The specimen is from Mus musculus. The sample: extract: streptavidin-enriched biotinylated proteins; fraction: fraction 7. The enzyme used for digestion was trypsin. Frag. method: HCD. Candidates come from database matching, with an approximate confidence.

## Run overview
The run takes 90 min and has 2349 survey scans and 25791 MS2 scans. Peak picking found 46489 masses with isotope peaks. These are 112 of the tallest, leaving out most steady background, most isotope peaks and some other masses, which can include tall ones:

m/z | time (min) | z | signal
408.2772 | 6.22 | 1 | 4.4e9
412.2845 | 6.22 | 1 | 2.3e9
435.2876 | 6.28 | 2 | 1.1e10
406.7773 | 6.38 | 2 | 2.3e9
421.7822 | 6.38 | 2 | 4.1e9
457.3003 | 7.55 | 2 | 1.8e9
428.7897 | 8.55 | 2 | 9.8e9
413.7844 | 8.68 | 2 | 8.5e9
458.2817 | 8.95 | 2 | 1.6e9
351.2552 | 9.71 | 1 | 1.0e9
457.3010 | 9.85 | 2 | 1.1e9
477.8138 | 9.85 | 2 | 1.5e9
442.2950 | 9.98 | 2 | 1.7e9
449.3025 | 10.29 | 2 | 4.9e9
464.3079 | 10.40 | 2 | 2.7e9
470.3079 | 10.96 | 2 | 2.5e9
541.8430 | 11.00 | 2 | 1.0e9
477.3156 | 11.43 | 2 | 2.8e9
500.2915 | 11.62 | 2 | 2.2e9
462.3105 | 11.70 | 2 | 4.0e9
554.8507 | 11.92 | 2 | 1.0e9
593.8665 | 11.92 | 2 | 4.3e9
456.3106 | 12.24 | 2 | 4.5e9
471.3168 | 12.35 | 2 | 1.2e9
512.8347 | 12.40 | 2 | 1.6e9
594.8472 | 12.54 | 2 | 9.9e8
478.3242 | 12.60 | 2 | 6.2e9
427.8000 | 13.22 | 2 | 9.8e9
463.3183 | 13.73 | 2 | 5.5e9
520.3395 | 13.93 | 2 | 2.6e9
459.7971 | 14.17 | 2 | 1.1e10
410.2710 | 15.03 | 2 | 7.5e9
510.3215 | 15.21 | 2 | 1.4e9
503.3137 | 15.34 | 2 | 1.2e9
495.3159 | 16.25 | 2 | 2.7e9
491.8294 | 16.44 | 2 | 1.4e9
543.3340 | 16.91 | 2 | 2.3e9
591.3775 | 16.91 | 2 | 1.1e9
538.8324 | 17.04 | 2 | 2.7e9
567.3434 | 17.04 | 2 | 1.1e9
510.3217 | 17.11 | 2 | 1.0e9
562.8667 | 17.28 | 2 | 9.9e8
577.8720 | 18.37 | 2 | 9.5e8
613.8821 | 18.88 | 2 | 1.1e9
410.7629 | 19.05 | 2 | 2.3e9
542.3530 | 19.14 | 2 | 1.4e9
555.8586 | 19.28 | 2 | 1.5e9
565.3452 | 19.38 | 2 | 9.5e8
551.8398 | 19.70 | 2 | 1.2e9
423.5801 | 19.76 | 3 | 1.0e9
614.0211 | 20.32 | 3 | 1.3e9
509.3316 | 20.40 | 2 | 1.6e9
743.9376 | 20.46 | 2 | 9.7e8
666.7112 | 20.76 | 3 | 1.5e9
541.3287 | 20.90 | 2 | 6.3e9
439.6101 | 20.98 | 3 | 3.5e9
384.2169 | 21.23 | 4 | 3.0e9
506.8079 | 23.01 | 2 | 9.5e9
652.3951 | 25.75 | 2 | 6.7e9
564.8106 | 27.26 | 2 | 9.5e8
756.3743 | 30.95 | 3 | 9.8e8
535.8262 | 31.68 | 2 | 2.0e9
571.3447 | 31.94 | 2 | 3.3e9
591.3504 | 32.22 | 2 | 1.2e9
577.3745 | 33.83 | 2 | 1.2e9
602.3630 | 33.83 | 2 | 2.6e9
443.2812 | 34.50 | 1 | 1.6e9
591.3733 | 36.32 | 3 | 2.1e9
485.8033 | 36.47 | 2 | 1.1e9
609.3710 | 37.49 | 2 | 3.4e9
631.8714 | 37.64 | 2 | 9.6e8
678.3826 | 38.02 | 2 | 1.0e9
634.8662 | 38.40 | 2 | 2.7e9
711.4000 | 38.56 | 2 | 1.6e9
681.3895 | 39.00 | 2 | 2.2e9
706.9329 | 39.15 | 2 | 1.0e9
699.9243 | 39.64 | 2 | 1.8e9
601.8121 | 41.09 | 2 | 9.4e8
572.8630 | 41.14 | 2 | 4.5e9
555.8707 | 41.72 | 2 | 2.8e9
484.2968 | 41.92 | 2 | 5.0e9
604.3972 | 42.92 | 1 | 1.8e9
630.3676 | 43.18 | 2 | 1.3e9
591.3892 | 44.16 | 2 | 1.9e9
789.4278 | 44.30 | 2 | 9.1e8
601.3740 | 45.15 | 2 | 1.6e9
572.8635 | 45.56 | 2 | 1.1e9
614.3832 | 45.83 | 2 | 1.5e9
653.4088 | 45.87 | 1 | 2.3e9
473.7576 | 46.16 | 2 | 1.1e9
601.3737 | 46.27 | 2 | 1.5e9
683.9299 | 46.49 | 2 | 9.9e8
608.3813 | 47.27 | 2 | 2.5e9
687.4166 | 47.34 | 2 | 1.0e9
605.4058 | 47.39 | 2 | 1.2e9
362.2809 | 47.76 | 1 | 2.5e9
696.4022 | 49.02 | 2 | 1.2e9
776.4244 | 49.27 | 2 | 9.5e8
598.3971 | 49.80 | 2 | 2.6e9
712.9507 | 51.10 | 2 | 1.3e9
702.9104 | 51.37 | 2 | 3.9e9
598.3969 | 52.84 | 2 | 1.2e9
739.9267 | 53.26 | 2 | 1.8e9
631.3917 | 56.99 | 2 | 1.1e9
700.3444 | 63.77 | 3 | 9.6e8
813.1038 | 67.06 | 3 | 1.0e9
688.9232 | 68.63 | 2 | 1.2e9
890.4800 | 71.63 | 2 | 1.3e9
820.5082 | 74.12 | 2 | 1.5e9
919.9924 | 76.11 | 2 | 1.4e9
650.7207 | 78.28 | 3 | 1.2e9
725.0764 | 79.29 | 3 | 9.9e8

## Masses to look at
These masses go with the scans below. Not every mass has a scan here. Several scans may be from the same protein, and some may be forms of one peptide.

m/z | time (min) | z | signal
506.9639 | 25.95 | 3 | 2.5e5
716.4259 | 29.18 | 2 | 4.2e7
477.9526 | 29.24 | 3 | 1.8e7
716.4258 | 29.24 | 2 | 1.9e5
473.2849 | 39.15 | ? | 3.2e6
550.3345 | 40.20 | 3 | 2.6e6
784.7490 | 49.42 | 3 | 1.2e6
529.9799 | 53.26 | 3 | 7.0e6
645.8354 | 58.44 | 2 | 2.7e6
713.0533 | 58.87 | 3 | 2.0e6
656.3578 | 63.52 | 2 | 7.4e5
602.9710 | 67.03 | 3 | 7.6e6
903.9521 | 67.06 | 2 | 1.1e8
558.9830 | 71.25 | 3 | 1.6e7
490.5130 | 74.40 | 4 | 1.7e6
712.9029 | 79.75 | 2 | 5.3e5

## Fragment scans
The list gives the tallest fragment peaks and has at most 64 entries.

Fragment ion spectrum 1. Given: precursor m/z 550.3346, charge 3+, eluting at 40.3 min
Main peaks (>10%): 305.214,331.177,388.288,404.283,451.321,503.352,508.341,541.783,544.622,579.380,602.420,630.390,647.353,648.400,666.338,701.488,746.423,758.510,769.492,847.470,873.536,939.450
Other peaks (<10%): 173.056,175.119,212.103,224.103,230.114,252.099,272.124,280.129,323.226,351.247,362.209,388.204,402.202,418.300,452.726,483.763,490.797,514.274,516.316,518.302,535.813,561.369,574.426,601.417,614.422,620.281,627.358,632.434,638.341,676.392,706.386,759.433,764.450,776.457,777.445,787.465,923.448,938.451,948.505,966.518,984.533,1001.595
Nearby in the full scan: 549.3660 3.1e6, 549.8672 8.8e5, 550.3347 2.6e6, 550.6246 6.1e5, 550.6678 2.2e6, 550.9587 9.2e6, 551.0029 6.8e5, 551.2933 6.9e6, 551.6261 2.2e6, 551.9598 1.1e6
Assignments: 451.321 = y1+ | 508.341 = y2+ | 579.380 = y3+ | 648.400 = y4+ | 776.457 = y5+ | 948.505 = y7+ | 404.283 = b1+ | 503.352 = b2+ | 602.420 = b3+ | 701.488 = b4+ | 758.510 = b5+ | 873.536 = b6+ | 1001.595 = b7+ | 561.369 = y3-H2O+ | 630.390 = y4-H2O+ | 759.433 = y5-NH3+ | 574.426 = a3+ | 173.056 = internal-GD | 272.124 = internal-VGD | 305.214 = whole tag
Peptide candidates:
1. (tmtpro)-VVVVGDQS(-h2o)AGK(tmtpro) (probable, 90%)
Source protein: Dynamin-like GTPase OPA1, mitochondrial (Opa1, P58281)

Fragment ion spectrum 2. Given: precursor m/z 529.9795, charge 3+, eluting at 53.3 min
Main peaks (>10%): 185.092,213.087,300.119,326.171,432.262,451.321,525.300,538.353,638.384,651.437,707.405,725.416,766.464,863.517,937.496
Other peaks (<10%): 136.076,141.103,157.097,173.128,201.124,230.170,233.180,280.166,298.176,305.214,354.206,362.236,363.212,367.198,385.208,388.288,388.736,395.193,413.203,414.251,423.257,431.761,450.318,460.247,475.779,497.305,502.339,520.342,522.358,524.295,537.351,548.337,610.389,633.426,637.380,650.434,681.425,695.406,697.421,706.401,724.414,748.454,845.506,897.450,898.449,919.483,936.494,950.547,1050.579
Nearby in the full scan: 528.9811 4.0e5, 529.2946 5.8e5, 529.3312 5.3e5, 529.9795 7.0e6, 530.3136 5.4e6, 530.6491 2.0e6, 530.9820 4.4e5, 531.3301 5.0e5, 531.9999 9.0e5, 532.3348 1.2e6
Assignments: 451.321 = y1+ | 538.353 = y2+ | 651.437 = y3+ | 766.464 = y4+ | 863.517 = y5+ | 432.262 = y5++ | 950.547 = y6+ | 475.779 = y6++ | 362.236 = b1+ | 525.300 = b2+ | 638.384 = b3+ | 725.416 = b4+ | 937.496 = b6+ | 1050.579 = b7+ | 520.342 = y2-H2O+ | 633.426 = y3-H2O+ | 748.454 = y4-H2O+ | 845.506 = y5-H2O+ | 423.257 = y5-H2O++ | 707.405 = b4-H2O+ | 919.483 = b6-H2O+ | 497.305 = a2+ | 610.389 = a3+ | 697.421 = a4+ | 157.097 = internal-SP-CO | 173.128 = internal-LS-CO | 185.092 = internal-SP | 201.124 = internal-LS | 213.087 = internal-PD | 280.166 = internal-LSP-H2O | 298.176 = internal-LSP | 300.119 = internal-SPD | 326.171 = internal-PDL | 413.203 = internal-LSPD | 136.076 = immonium Y | 305.214 = whole tag
Peptide candidates:
1. (tmtpro)-GYLSPDLSK(tmtpro) (confident, 99%)
Source protein: Serine/threonine-protein kinase A-Raf (Araf, P04627) (or a close relative)

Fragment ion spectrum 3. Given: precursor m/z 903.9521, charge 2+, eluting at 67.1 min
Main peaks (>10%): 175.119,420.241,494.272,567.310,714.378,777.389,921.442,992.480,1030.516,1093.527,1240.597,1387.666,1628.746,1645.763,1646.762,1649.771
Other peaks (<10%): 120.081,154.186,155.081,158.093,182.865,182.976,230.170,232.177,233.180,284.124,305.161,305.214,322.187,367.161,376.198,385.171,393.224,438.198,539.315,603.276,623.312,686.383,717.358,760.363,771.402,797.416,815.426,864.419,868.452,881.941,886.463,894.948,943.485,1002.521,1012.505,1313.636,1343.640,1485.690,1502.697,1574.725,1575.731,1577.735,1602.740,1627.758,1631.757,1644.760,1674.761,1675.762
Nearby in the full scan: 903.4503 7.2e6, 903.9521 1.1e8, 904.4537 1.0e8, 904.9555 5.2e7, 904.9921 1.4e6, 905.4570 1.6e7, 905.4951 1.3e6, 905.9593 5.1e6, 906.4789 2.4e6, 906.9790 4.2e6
Assignments: 175.119 = y1+ | 322.187 = y2+ | 393.224 = y3+ | 494.272 = y4+ | 623.312 = y5+ | 777.389 = y7+ | 864.419 = y8+ | 921.442 = y9+ | 992.480 = y10+ | 1093.527 = y11+ | 1240.597 = y12+ | 1387.666 = y13+ | 420.241 = b1+ | 567.310 = b2+ | 714.378 = b3+ | 815.426 = b4+ | 886.463 = b5+ | 943.485 = b6+ | 1030.516 = b7+ | 1313.636 = b10+ | 158.093 = y1-NH3+ | 305.161 = y2-NH3+ | 376.198 = y3-NH3+ | 760.363 = y7-NH3+ | 797.416 = b4-H2O+ | 868.452 = b5-H2O+ | 1012.505 = b7-H2O+ | 539.315 = a2+ | 686.383 = a3+ | 1002.521 = a7+ | 894.948 = precursor-H2O++ | 155.081 = internal-PG | 284.124 = internal-PGE | 385.171 = internal-PGET | 603.276 = internal-PGETAF | 120.081 = immonium F | 305.214 = whole tag
Peptide candidates:
1. (tmtpro)-DFFTAGSPGETAFR (confident, 99%)
Source protein: Dynamin-like GTPase OPA1, mitochondrial (Opa1, P58281)

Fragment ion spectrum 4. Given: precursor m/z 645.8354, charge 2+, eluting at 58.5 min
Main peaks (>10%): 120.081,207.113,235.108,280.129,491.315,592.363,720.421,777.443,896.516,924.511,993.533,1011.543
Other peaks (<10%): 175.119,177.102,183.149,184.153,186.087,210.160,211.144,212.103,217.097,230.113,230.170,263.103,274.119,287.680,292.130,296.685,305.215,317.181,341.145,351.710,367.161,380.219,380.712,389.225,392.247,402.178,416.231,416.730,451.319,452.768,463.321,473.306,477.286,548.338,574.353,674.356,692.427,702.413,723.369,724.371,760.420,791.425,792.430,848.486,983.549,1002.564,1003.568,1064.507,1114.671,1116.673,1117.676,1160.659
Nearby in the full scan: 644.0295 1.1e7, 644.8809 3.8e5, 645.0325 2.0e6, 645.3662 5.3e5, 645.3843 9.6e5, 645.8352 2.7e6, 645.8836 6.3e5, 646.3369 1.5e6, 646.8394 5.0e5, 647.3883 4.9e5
Assignments: none made
Peptide candidates: no peptide assigned

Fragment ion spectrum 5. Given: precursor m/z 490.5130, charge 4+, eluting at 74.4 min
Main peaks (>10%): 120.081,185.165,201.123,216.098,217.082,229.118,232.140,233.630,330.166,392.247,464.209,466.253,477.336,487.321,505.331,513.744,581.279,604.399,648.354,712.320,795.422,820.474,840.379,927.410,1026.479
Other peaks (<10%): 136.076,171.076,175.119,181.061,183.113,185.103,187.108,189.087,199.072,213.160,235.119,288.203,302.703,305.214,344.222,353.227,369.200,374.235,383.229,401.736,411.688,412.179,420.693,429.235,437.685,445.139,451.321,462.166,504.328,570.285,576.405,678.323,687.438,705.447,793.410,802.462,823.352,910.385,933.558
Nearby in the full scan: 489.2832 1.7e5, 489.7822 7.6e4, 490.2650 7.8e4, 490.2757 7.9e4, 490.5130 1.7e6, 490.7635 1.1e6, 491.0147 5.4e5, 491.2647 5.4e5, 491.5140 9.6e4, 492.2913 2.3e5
Assignments: 175.119 = y1+ | 232.140 = y2+ | 369.200 = y3+ | 185.103 = y3++ | 466.253 = y4+ | 233.630 = y4++ | 581.279 = y5+ | 712.320 = y6+ | 840.379 = y7+ | 420.693 = y7++ | 927.410 = y8+ | 464.209 = y8++ | 1026.479 = y9+ | 513.744 = y9++ | 570.285 = y10++ | 678.323 = y12++ | 392.247 = b1+ | 505.331 = b2+ | 604.399 = b3+ | 705.447 = b4+ | 820.474 = b5+ | 933.558 = b6+ | 823.352 = y7-NH3+ | 411.688 = y7-H2O++ | 412.179 = y7-NH3++ | 910.385 = y8-NH3+ | 487.321 = b2-H2O+ | 687.438 = b4-H2O+ | 802.462 = b5-H2O+ | 477.336 = a2+ | 576.405 = a3+ | 183.113 = internal-VT-H2O | 185.165 = internal-IV-CO | 187.108 = internal-VS | 189.087 = internal-TD-CO | 199.072 = internal-TD-H2O | 201.123 = internal-VT | 213.160 = internal-IV | 216.098 = internal-SQ | 217.082 = internal-TD | 229.118 = internal-DL | 235.119 = internal-PH | 330.166 = internal-TDL | 429.235 = internal-IVTD | 462.166 = internal-SQMD | 305.214 = whole tag
Peptide candidates:
1. (tmtpro)-SIVTDLVSQMDPHGR (confident, 99%)
Source protein: Dynamin-like GTPase OPA1, mitochondrial (Opa1, P58281)

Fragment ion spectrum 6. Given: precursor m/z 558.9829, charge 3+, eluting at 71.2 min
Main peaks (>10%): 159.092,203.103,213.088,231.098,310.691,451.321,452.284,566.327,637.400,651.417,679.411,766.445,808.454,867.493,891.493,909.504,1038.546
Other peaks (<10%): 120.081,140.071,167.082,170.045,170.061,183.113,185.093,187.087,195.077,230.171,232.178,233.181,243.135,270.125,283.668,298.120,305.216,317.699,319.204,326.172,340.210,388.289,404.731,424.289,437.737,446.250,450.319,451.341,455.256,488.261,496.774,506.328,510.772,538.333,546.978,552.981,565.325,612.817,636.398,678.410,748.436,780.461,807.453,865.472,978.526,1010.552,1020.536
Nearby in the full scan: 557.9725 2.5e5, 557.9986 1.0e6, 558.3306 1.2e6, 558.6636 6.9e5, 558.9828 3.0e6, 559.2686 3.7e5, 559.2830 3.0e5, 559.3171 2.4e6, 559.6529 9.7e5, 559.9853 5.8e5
Assignments: 451.321 = y1+ | 637.400 = y2+ | 319.204 = y2++ | 766.445 = y3+ | 867.493 = y4+ | 452.284 = b1+ | 566.327 = b2+ | 679.411 = b3+ | 808.454 = b4+ | 909.504 = b5+ | 1038.546 = b6+ | 310.691 = y2-NH3++ | 748.436 = y3-H2O+ | 978.526 = y5-H2O+ | 891.493 = b5-H2O+ | 1020.536 = b6-H2O+ | 424.289 = a1+ | 538.333 = a2+ | 651.417 = a3+ | 780.461 = a4+ | 1010.552 = a6+ | 552.981 = precursor-H2O+++ | 203.103 = internal-ET-CO | 213.088 = internal-ET-H2O | 231.098 = internal-ET | 243.135 = internal-LE | 120.081 = immonium F | 159.092 = immonium W | 305.216 = whole tag
Peptide candidates:
1. (tmtpro)-FNLETEWK(tmtpro) (confident, 99%)
Source protein: Dynamin-like GTPase OPA1, mitochondrial (Opa1, P58281)

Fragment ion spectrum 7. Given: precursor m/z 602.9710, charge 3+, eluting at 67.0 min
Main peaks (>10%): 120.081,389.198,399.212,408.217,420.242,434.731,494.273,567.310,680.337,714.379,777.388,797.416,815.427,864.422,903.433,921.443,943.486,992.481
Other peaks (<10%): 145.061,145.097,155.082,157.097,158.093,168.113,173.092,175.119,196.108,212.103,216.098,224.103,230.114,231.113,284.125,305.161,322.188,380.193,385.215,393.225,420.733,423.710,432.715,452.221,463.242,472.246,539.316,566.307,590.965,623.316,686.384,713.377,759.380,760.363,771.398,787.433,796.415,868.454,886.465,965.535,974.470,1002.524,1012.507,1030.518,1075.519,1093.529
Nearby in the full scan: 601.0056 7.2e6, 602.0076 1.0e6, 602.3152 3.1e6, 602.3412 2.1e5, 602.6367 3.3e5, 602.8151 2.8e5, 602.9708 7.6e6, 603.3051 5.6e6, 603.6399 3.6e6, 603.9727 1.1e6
The same neutral mass as scan 3, at another charge and at about the same time. Recurring here: that scan's y3+, y4+, y5+, y7+, y8+, y9+, y10+ and y11+.
Assignments: 175.119 = y1+ | 322.188 = y2+ | 393.225 = y3+ | 494.273 = y4+ | 623.316 = y5+ | 680.337 = y6+ | 777.388 = y7+ | 389.198 = y7++ | 864.422 = y8+ | 432.715 = y8++ | 921.443 = y9+ | 992.481 = y10+ | 1093.529 = y11+ | 420.242 = b1+ | 567.310 = b2+ | 714.379 = b3+ | 815.427 = b4+ | 886.465 = b5+ | 943.486 = b6+ | 1030.518 = b7+ | 158.093 = y1-NH3+ | 305.161 = y2-NH3+ | 759.380 = y7-H2O+ | 760.363 = y7-NH3+ | 380.193 = y7-H2O++ | 423.710 = y8-H2O++ | 903.433 = y9-H2O+ | 452.221 = y9-H2O++ | 974.470 = y10-H2O+ | 1075.519 = y11-H2O+ | 797.416 = b4-H2O+ | 868.454 = b5-H2O+ | 1012.507 = b7-H2O+ | 539.316 = a2+ | 686.384 = a3+ | 787.433 = a4+ | 1002.524 = a7+ | 145.061 = internal-GS | 145.097 = internal-TA-CO | 155.082 = internal-PG | 173.092 = internal-TA | 212.103 = internal-TAG-H2O | 216.098 = internal-AGS | 230.114 = internal-TAG | 284.125 = internal-PGE | 120.081 = immonium F
Peptide candidates:
1. (tmtpro)-DFFTAGSPGETAFR (confident, 99%)
Source protein: Dynamin-like GTPase OPA1, mitochondrial (Opa1, P58281)

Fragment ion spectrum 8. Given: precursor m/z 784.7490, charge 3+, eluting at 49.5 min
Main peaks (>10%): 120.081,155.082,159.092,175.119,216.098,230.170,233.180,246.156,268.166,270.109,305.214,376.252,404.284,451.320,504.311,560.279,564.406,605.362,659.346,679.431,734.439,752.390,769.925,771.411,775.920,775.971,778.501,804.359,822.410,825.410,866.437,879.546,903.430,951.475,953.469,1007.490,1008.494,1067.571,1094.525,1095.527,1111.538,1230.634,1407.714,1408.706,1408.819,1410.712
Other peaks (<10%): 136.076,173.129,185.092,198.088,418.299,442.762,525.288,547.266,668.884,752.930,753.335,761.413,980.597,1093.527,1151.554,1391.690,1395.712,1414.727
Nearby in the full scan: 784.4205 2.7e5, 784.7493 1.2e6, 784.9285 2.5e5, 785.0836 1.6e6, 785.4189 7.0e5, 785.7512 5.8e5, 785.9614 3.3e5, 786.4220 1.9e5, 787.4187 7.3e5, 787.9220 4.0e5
Assignments: 451.320 = y1+ | 564.406 = y2+ | 679.431 = y3+ | 778.501 = y4+ | 879.546 = y5+ | 980.597 = y6+ | 376.252 = b1+ | 504.311 = b2+ | 605.362 = b3+ | 752.390 = b4+ | 866.437 = b5+ | 953.469 = b6+ | 1111.538 = b8+ | 1093.527 = b8-H2O+ | 120.081 = immonium F | 305.214 = whole tag
Peptide candidates:
1. (tmtpro)-AQTM(ox)NSGTFNTTVDIK(tmtpro) (confident, 99%)
Source protein: Dynamin-like GTPase OPA1, mitochondrial (Opa1, P58281)

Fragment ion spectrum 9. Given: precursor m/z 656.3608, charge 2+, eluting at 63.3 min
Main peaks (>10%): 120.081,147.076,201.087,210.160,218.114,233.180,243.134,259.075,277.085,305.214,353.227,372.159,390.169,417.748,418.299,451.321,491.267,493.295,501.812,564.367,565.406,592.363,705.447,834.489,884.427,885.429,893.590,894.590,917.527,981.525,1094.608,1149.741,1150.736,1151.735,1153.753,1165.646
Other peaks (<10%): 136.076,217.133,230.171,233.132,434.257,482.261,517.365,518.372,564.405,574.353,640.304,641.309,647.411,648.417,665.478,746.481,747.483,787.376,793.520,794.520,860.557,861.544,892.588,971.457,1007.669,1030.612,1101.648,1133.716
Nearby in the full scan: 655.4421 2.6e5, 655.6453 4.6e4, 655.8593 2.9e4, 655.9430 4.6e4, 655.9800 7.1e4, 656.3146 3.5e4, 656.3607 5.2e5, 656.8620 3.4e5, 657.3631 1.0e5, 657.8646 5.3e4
Assignments: 147.076 = y1+ | 218.114 = y2+ | 493.295 = b2+ | 592.363 = b3+ | 705.447 = b4+ | 834.489 = b5+ | 981.525 = b6+ | 1094.608 = b7+ | 1165.646 = b8+ | 201.087 = y2-NH3+ | 574.353 = b3-H2O+ | 917.527 = b6-CH4SO+ | 1030.612 = b7-CH4SO+ | 1101.648 = b8-CH4SO+ | 564.367 = a3+ | 243.134 = internal-LE | 259.075 = internal-EM(ox)-H2O | 277.085 = internal-EM(ox) | 372.159 = internal-LEM(ox)-H2O | 390.169 = internal-LEM(ox) | 305.214 = whole tag
Peptide candidates:
1. (tmtpro)-TSVLEM(ox)IAQ (confident, 99%)
Source protein: Dynamin-like GTPase OPA1, mitochondrial (Opa1, P58281)

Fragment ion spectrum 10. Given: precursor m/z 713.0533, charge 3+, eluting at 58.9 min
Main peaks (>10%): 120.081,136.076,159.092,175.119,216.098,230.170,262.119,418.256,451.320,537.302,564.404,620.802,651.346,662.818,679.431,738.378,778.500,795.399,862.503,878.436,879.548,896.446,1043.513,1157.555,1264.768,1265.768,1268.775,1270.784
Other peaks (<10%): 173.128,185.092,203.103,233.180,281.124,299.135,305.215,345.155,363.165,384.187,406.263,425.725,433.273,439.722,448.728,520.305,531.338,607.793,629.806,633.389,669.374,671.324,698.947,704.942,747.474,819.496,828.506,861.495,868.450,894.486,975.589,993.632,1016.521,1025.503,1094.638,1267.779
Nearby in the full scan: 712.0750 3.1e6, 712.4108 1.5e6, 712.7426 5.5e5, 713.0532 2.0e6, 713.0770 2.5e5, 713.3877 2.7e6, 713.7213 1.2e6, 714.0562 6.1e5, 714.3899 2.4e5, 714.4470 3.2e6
Compared with scan 8, the neutral mass is about 215.09 Da lighter. Recurring here: that scan's y1+, y2+, y3+, y4+ and y5+. Moved by the same mass: that scan's b4+ to 537.302 (b2+ here), b5+ to 651.346 (b3+ here), b6+ to 738.378 (b4+ here), b8+ to 896.446 (b6+ here).
Assignments: 451.320 = y1+ | 564.404 = y2+ | 679.431 = y3+ | 778.500 = y4+ | 879.548 = y5+ | 1094.638 = y7+ | 406.263 = b1+ | 537.302 = b2+ | 651.346 = b3+ | 738.378 = b4+ | 795.399 = b5+ | 896.446 = b6+ | 1043.513 = b7+ | 1157.555 = b8+ | 878.436 = b6-H2O+ | 1025.503 = b7-H2O+ | 868.450 = a6+ | 185.092 = internal-TT-H2O | 203.103 = internal-TT | 216.098 = internal-NT | 262.119 = internal-FN | 345.155 = internal-TFN-H2O | 363.165 = internal-TFN | 120.081 = immonium F | 305.215 = whole tag
Peptide candidates:
1. (tmtpro)-TMNSGTFNTTVDIK(tmtpro) (confident, 99%)
Source protein: Dynamin-like GTPase OPA1, mitochondrial (Opa1, P58281)

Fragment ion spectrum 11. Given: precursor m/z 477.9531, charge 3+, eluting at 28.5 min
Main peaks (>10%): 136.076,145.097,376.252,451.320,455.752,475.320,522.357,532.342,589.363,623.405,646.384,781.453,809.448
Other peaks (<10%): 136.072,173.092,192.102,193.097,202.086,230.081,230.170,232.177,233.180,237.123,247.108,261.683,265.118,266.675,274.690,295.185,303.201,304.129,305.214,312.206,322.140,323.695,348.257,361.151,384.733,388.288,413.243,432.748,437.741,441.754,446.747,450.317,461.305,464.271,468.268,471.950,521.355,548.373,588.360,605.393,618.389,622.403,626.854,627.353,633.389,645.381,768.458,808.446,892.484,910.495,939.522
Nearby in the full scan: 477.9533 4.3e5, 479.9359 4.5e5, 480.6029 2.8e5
Assignments: 451.320 = y1+ | 522.357 = y2+ | 261.683 = y2++ | 623.405 = y3+ | 312.206 = y3++ | 376.252 = b1+ | 475.320 = b2+ | 532.342 = b3+ | 589.363 = b4+ | 646.384 = b5+ | 809.448 = b6+ | 910.495 = b7+ | 605.393 = y3-H2O+ | 303.201 = y3-H2O++ | 768.458 = y4-H2O+ | 384.733 = y4-H2O++ | 413.243 = y5-H2O++ | 441.754 = y6-H2O++ | 939.522 = y7-H2O+ | 892.484 = b7-H2O+ | 348.257 = a1+ | 618.389 = a5+ | 781.453 = a6+ | 471.950 = precursor-H2O+++ | 145.097 = internal-TA-CO | 173.092 = internal-TA | 237.123 = internal-YT-CO | 247.108 = internal-YT-H2O | 265.118 = internal-YT | 304.129 = internal-GYT-H2O | 322.140 = internal-GYT | 136.076 = immonium Y | 305.214 = whole tag
Peptide candidates:
1. (tmtpro)-AVGGGYTAK(tmtpro) (confident, 99%)
Source protein: Dynamin-like GTPase OPA1, mitochondrial (Opa1, P58281)

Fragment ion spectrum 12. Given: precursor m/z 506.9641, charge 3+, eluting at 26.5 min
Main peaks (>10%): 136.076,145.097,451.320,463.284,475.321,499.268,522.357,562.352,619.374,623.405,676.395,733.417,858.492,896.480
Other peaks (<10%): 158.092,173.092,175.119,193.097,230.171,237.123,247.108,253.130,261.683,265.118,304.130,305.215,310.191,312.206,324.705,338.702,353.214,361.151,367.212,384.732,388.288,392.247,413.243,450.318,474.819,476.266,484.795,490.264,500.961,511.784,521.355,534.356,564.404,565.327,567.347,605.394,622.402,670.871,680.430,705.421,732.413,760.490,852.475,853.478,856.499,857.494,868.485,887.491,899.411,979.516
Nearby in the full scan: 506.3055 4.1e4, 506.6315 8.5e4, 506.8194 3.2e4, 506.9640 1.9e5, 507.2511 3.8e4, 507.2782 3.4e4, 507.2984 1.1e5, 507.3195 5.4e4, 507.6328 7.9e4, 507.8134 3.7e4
Compared with scan 11, this peptide measures about 87.03 Da heavier. Shared peaks include that scan's y1+, y2+, y2++, y3+ and y3++. Moved by the same mass: scan 11's b1+ to 463.284 (b2+ here), b2+ to 562.352 (b3+ here), b3+ to 619.374 (b4+ here), b4+ to 676.395 (b5+ here), b5+ to 733.417 (b6+ here).
Assignments: 451.320 = y1+ | 522.357 = y2+ | 261.683 = y2++ | 623.405 = y3+ | 312.206 = y3++ | 392.247 = b1+ | 463.284 = b2+ | 562.352 = b3+ | 619.374 = b4+ | 676.395 = b5+ | 733.417 = b6+ | 896.480 = b7+ | 605.394 = y3-H2O+ | 384.732 = y4-H2O++ | 413.243 = y5-H2O++ | 979.516 = b8-H2O+ | 534.356 = a3+ | 705.421 = a6+ | 868.485 = a7+ | 500.961 = precursor-H2O+++ | 145.097 = internal-TA-CO | 173.092 = internal-TA | 237.123 = internal-YT-CO | 247.108 = internal-YT-H2O | 265.118 = internal-YT | 136.076 = immonium Y | 305.215 = whole tag
Peptide candidates:
1. (tmtpro)-SAVGGGYTAK(tmtpro) (confident, 99%)
Source protein: Dynamin-like GTPase OPA1, mitochondrial (Opa1, P58281)

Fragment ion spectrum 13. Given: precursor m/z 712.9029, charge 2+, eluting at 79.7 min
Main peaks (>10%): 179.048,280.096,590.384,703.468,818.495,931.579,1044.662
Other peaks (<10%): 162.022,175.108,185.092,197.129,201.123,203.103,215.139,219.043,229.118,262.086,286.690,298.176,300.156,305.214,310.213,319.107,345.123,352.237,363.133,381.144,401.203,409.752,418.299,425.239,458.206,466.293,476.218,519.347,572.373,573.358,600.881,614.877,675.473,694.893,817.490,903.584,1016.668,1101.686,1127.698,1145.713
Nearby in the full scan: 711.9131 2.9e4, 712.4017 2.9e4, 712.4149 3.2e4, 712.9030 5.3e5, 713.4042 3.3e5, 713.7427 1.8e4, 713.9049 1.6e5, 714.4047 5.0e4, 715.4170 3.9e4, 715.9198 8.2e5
Assignments: 179.048 = y1+ | 280.096 = y2+ | 381.144 = y3+ | 418.299 = b1+ | 519.347 = b2+ | 590.384 = b3+ | 703.468 = b4+ | 818.495 = b5+ | 931.579 = b6+ | 1044.662 = b7+ | 1145.713 = b8+ | 262.086 = y2-H2O+ | 363.133 = y3-H2O+ | 476.218 = y4-H2O+ | 572.373 = b3-H2O+ | 1127.698 = b8-H2O+ | 675.473 = a4+ | 903.584 = a6+ | 1016.668 = a7+ | 175.108 = internal-TT-CO | 185.092 = internal-TT-H2O | 197.129 = internal-LT-H2O | 201.123 = internal-ID-CO | 203.103 = internal-TT | 215.139 = internal-LT | 229.118 = internal-ID | 300.156 = internal-AID | 401.203 = internal-TAID | 305.214 = whole tag
Peptide candidates:
1. (tmtpro)-LTAIDILTTC(cam) (confident, 99%)
Source protein: U5 small nuclear ribonucleoprotein 200 kDa helicase (Snrnp200, Q6P4T2)

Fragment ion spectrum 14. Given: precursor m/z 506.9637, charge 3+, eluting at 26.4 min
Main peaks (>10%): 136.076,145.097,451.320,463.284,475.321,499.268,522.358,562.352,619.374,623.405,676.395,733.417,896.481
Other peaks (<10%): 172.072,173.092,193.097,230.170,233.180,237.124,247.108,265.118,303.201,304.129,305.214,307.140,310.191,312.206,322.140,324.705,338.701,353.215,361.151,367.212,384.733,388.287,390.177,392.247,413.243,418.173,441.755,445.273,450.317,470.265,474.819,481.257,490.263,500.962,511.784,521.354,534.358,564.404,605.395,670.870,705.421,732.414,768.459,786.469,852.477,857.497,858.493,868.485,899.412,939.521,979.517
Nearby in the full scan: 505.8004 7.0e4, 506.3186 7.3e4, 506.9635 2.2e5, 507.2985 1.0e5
Same precursor as scan 12 and at about the same time. Recurring here: that scan's b4+, b5+, b6+, b7+, y1+, y2+, y3+ and y3++.
Assignments: 451.320 = y1+ | 522.358 = y2+ | 623.405 = y3+ | 312.206 = y3++ | 786.469 = y4+ | 392.247 = b1+ | 463.284 = b2+ | 562.352 = b3+ | 619.374 = b4+ | 676.395 = b5+ | 733.417 = b6+ | 896.481 = b7+ | 605.395 = y3-H2O+ | 303.201 = y3-H2O++ | 768.459 = y4-H2O+ | 384.733 = y4-H2O++ | 413.243 = y5-H2O++ | 441.755 = y6-H2O++ | 939.521 = y7-H2O+ | 470.265 = y7-H2O++ | 445.273 = b2-H2O+ | 979.517 = b8-H2O+ | 534.358 = a3+ | 705.421 = a6+ | 868.485 = a7+ | 500.962 = precursor-H2O+++ | 145.097 = internal-TA-CO | 172.072 = internal-GGG | 173.092 = internal-TA | 237.124 = internal-YT-CO | 247.108 = internal-YT-H2O | 265.118 = internal-YT | 304.129 = internal-GYT-H2O | 322.140 = internal-GYT | 136.076 = immonium Y | 305.214 = whole tag
Peptide candidates:
1. (tmtpro)-SAVGGGYTAK(tmtpro) (confident, 99%)
Source protein: Dynamin-like GTPase OPA1, mitochondrial (Opa1, P58281)

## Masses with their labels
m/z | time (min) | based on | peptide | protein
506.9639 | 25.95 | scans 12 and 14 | (tmtpro)-SAVGGGYTAK(tmtpro) | Opa1
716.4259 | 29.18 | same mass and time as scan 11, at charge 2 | (tmtpro)-AVGGGYTAK(tmtpro) | Opa1
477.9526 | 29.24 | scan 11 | (tmtpro)-AVGGGYTAK(tmtpro) | Opa1
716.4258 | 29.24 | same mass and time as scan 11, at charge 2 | (tmtpro)-AVGGGYTAK(tmtpro) | Opa1
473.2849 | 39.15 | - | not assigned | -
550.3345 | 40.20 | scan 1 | (tmtpro)-VVVVGDQS(-h2o)AGK(tmtpro) | Opa1
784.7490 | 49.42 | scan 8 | (tmtpro)-AQTM(ox)NSGTFNTTVDIK(tmtpro) | Opa1
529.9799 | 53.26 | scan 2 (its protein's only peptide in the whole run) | (tmtpro)-GYLSPDLSK(tmtpro) | Araf (or a close relative) (rests on one peptide)
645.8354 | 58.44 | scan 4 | not assigned | -
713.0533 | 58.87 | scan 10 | (tmtpro)-TMNSGTFNTTVDIK(tmtpro) | Opa1
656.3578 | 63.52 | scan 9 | (tmtpro)-TSVLEM(ox)IAQ | Opa1
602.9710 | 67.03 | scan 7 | (tmtpro)-DFFTAGSPGETAFR | Opa1
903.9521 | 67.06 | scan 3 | (tmtpro)-DFFTAGSPGETAFR | Opa1
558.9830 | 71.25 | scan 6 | (tmtpro)-FNLETEWK(tmtpro) | Opa1
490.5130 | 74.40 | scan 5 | (tmtpro)-SIVTDLVSQMDPHGR | Opa1
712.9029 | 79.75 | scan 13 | (tmtpro)-LTAIDILTTC(cam) | Snrnp200

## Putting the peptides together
- Scans 1, 3, 5, 6, 7, 8, 9, 10, 11, 12 and 14: 9 peptides of Dynamin-like GTPase OPA1, mitochondrial (Opa1, P58281). These scans cover residues 107-116, 181-194, 291-310, 446-460, 572-579 and 641-656 of its 960 residues.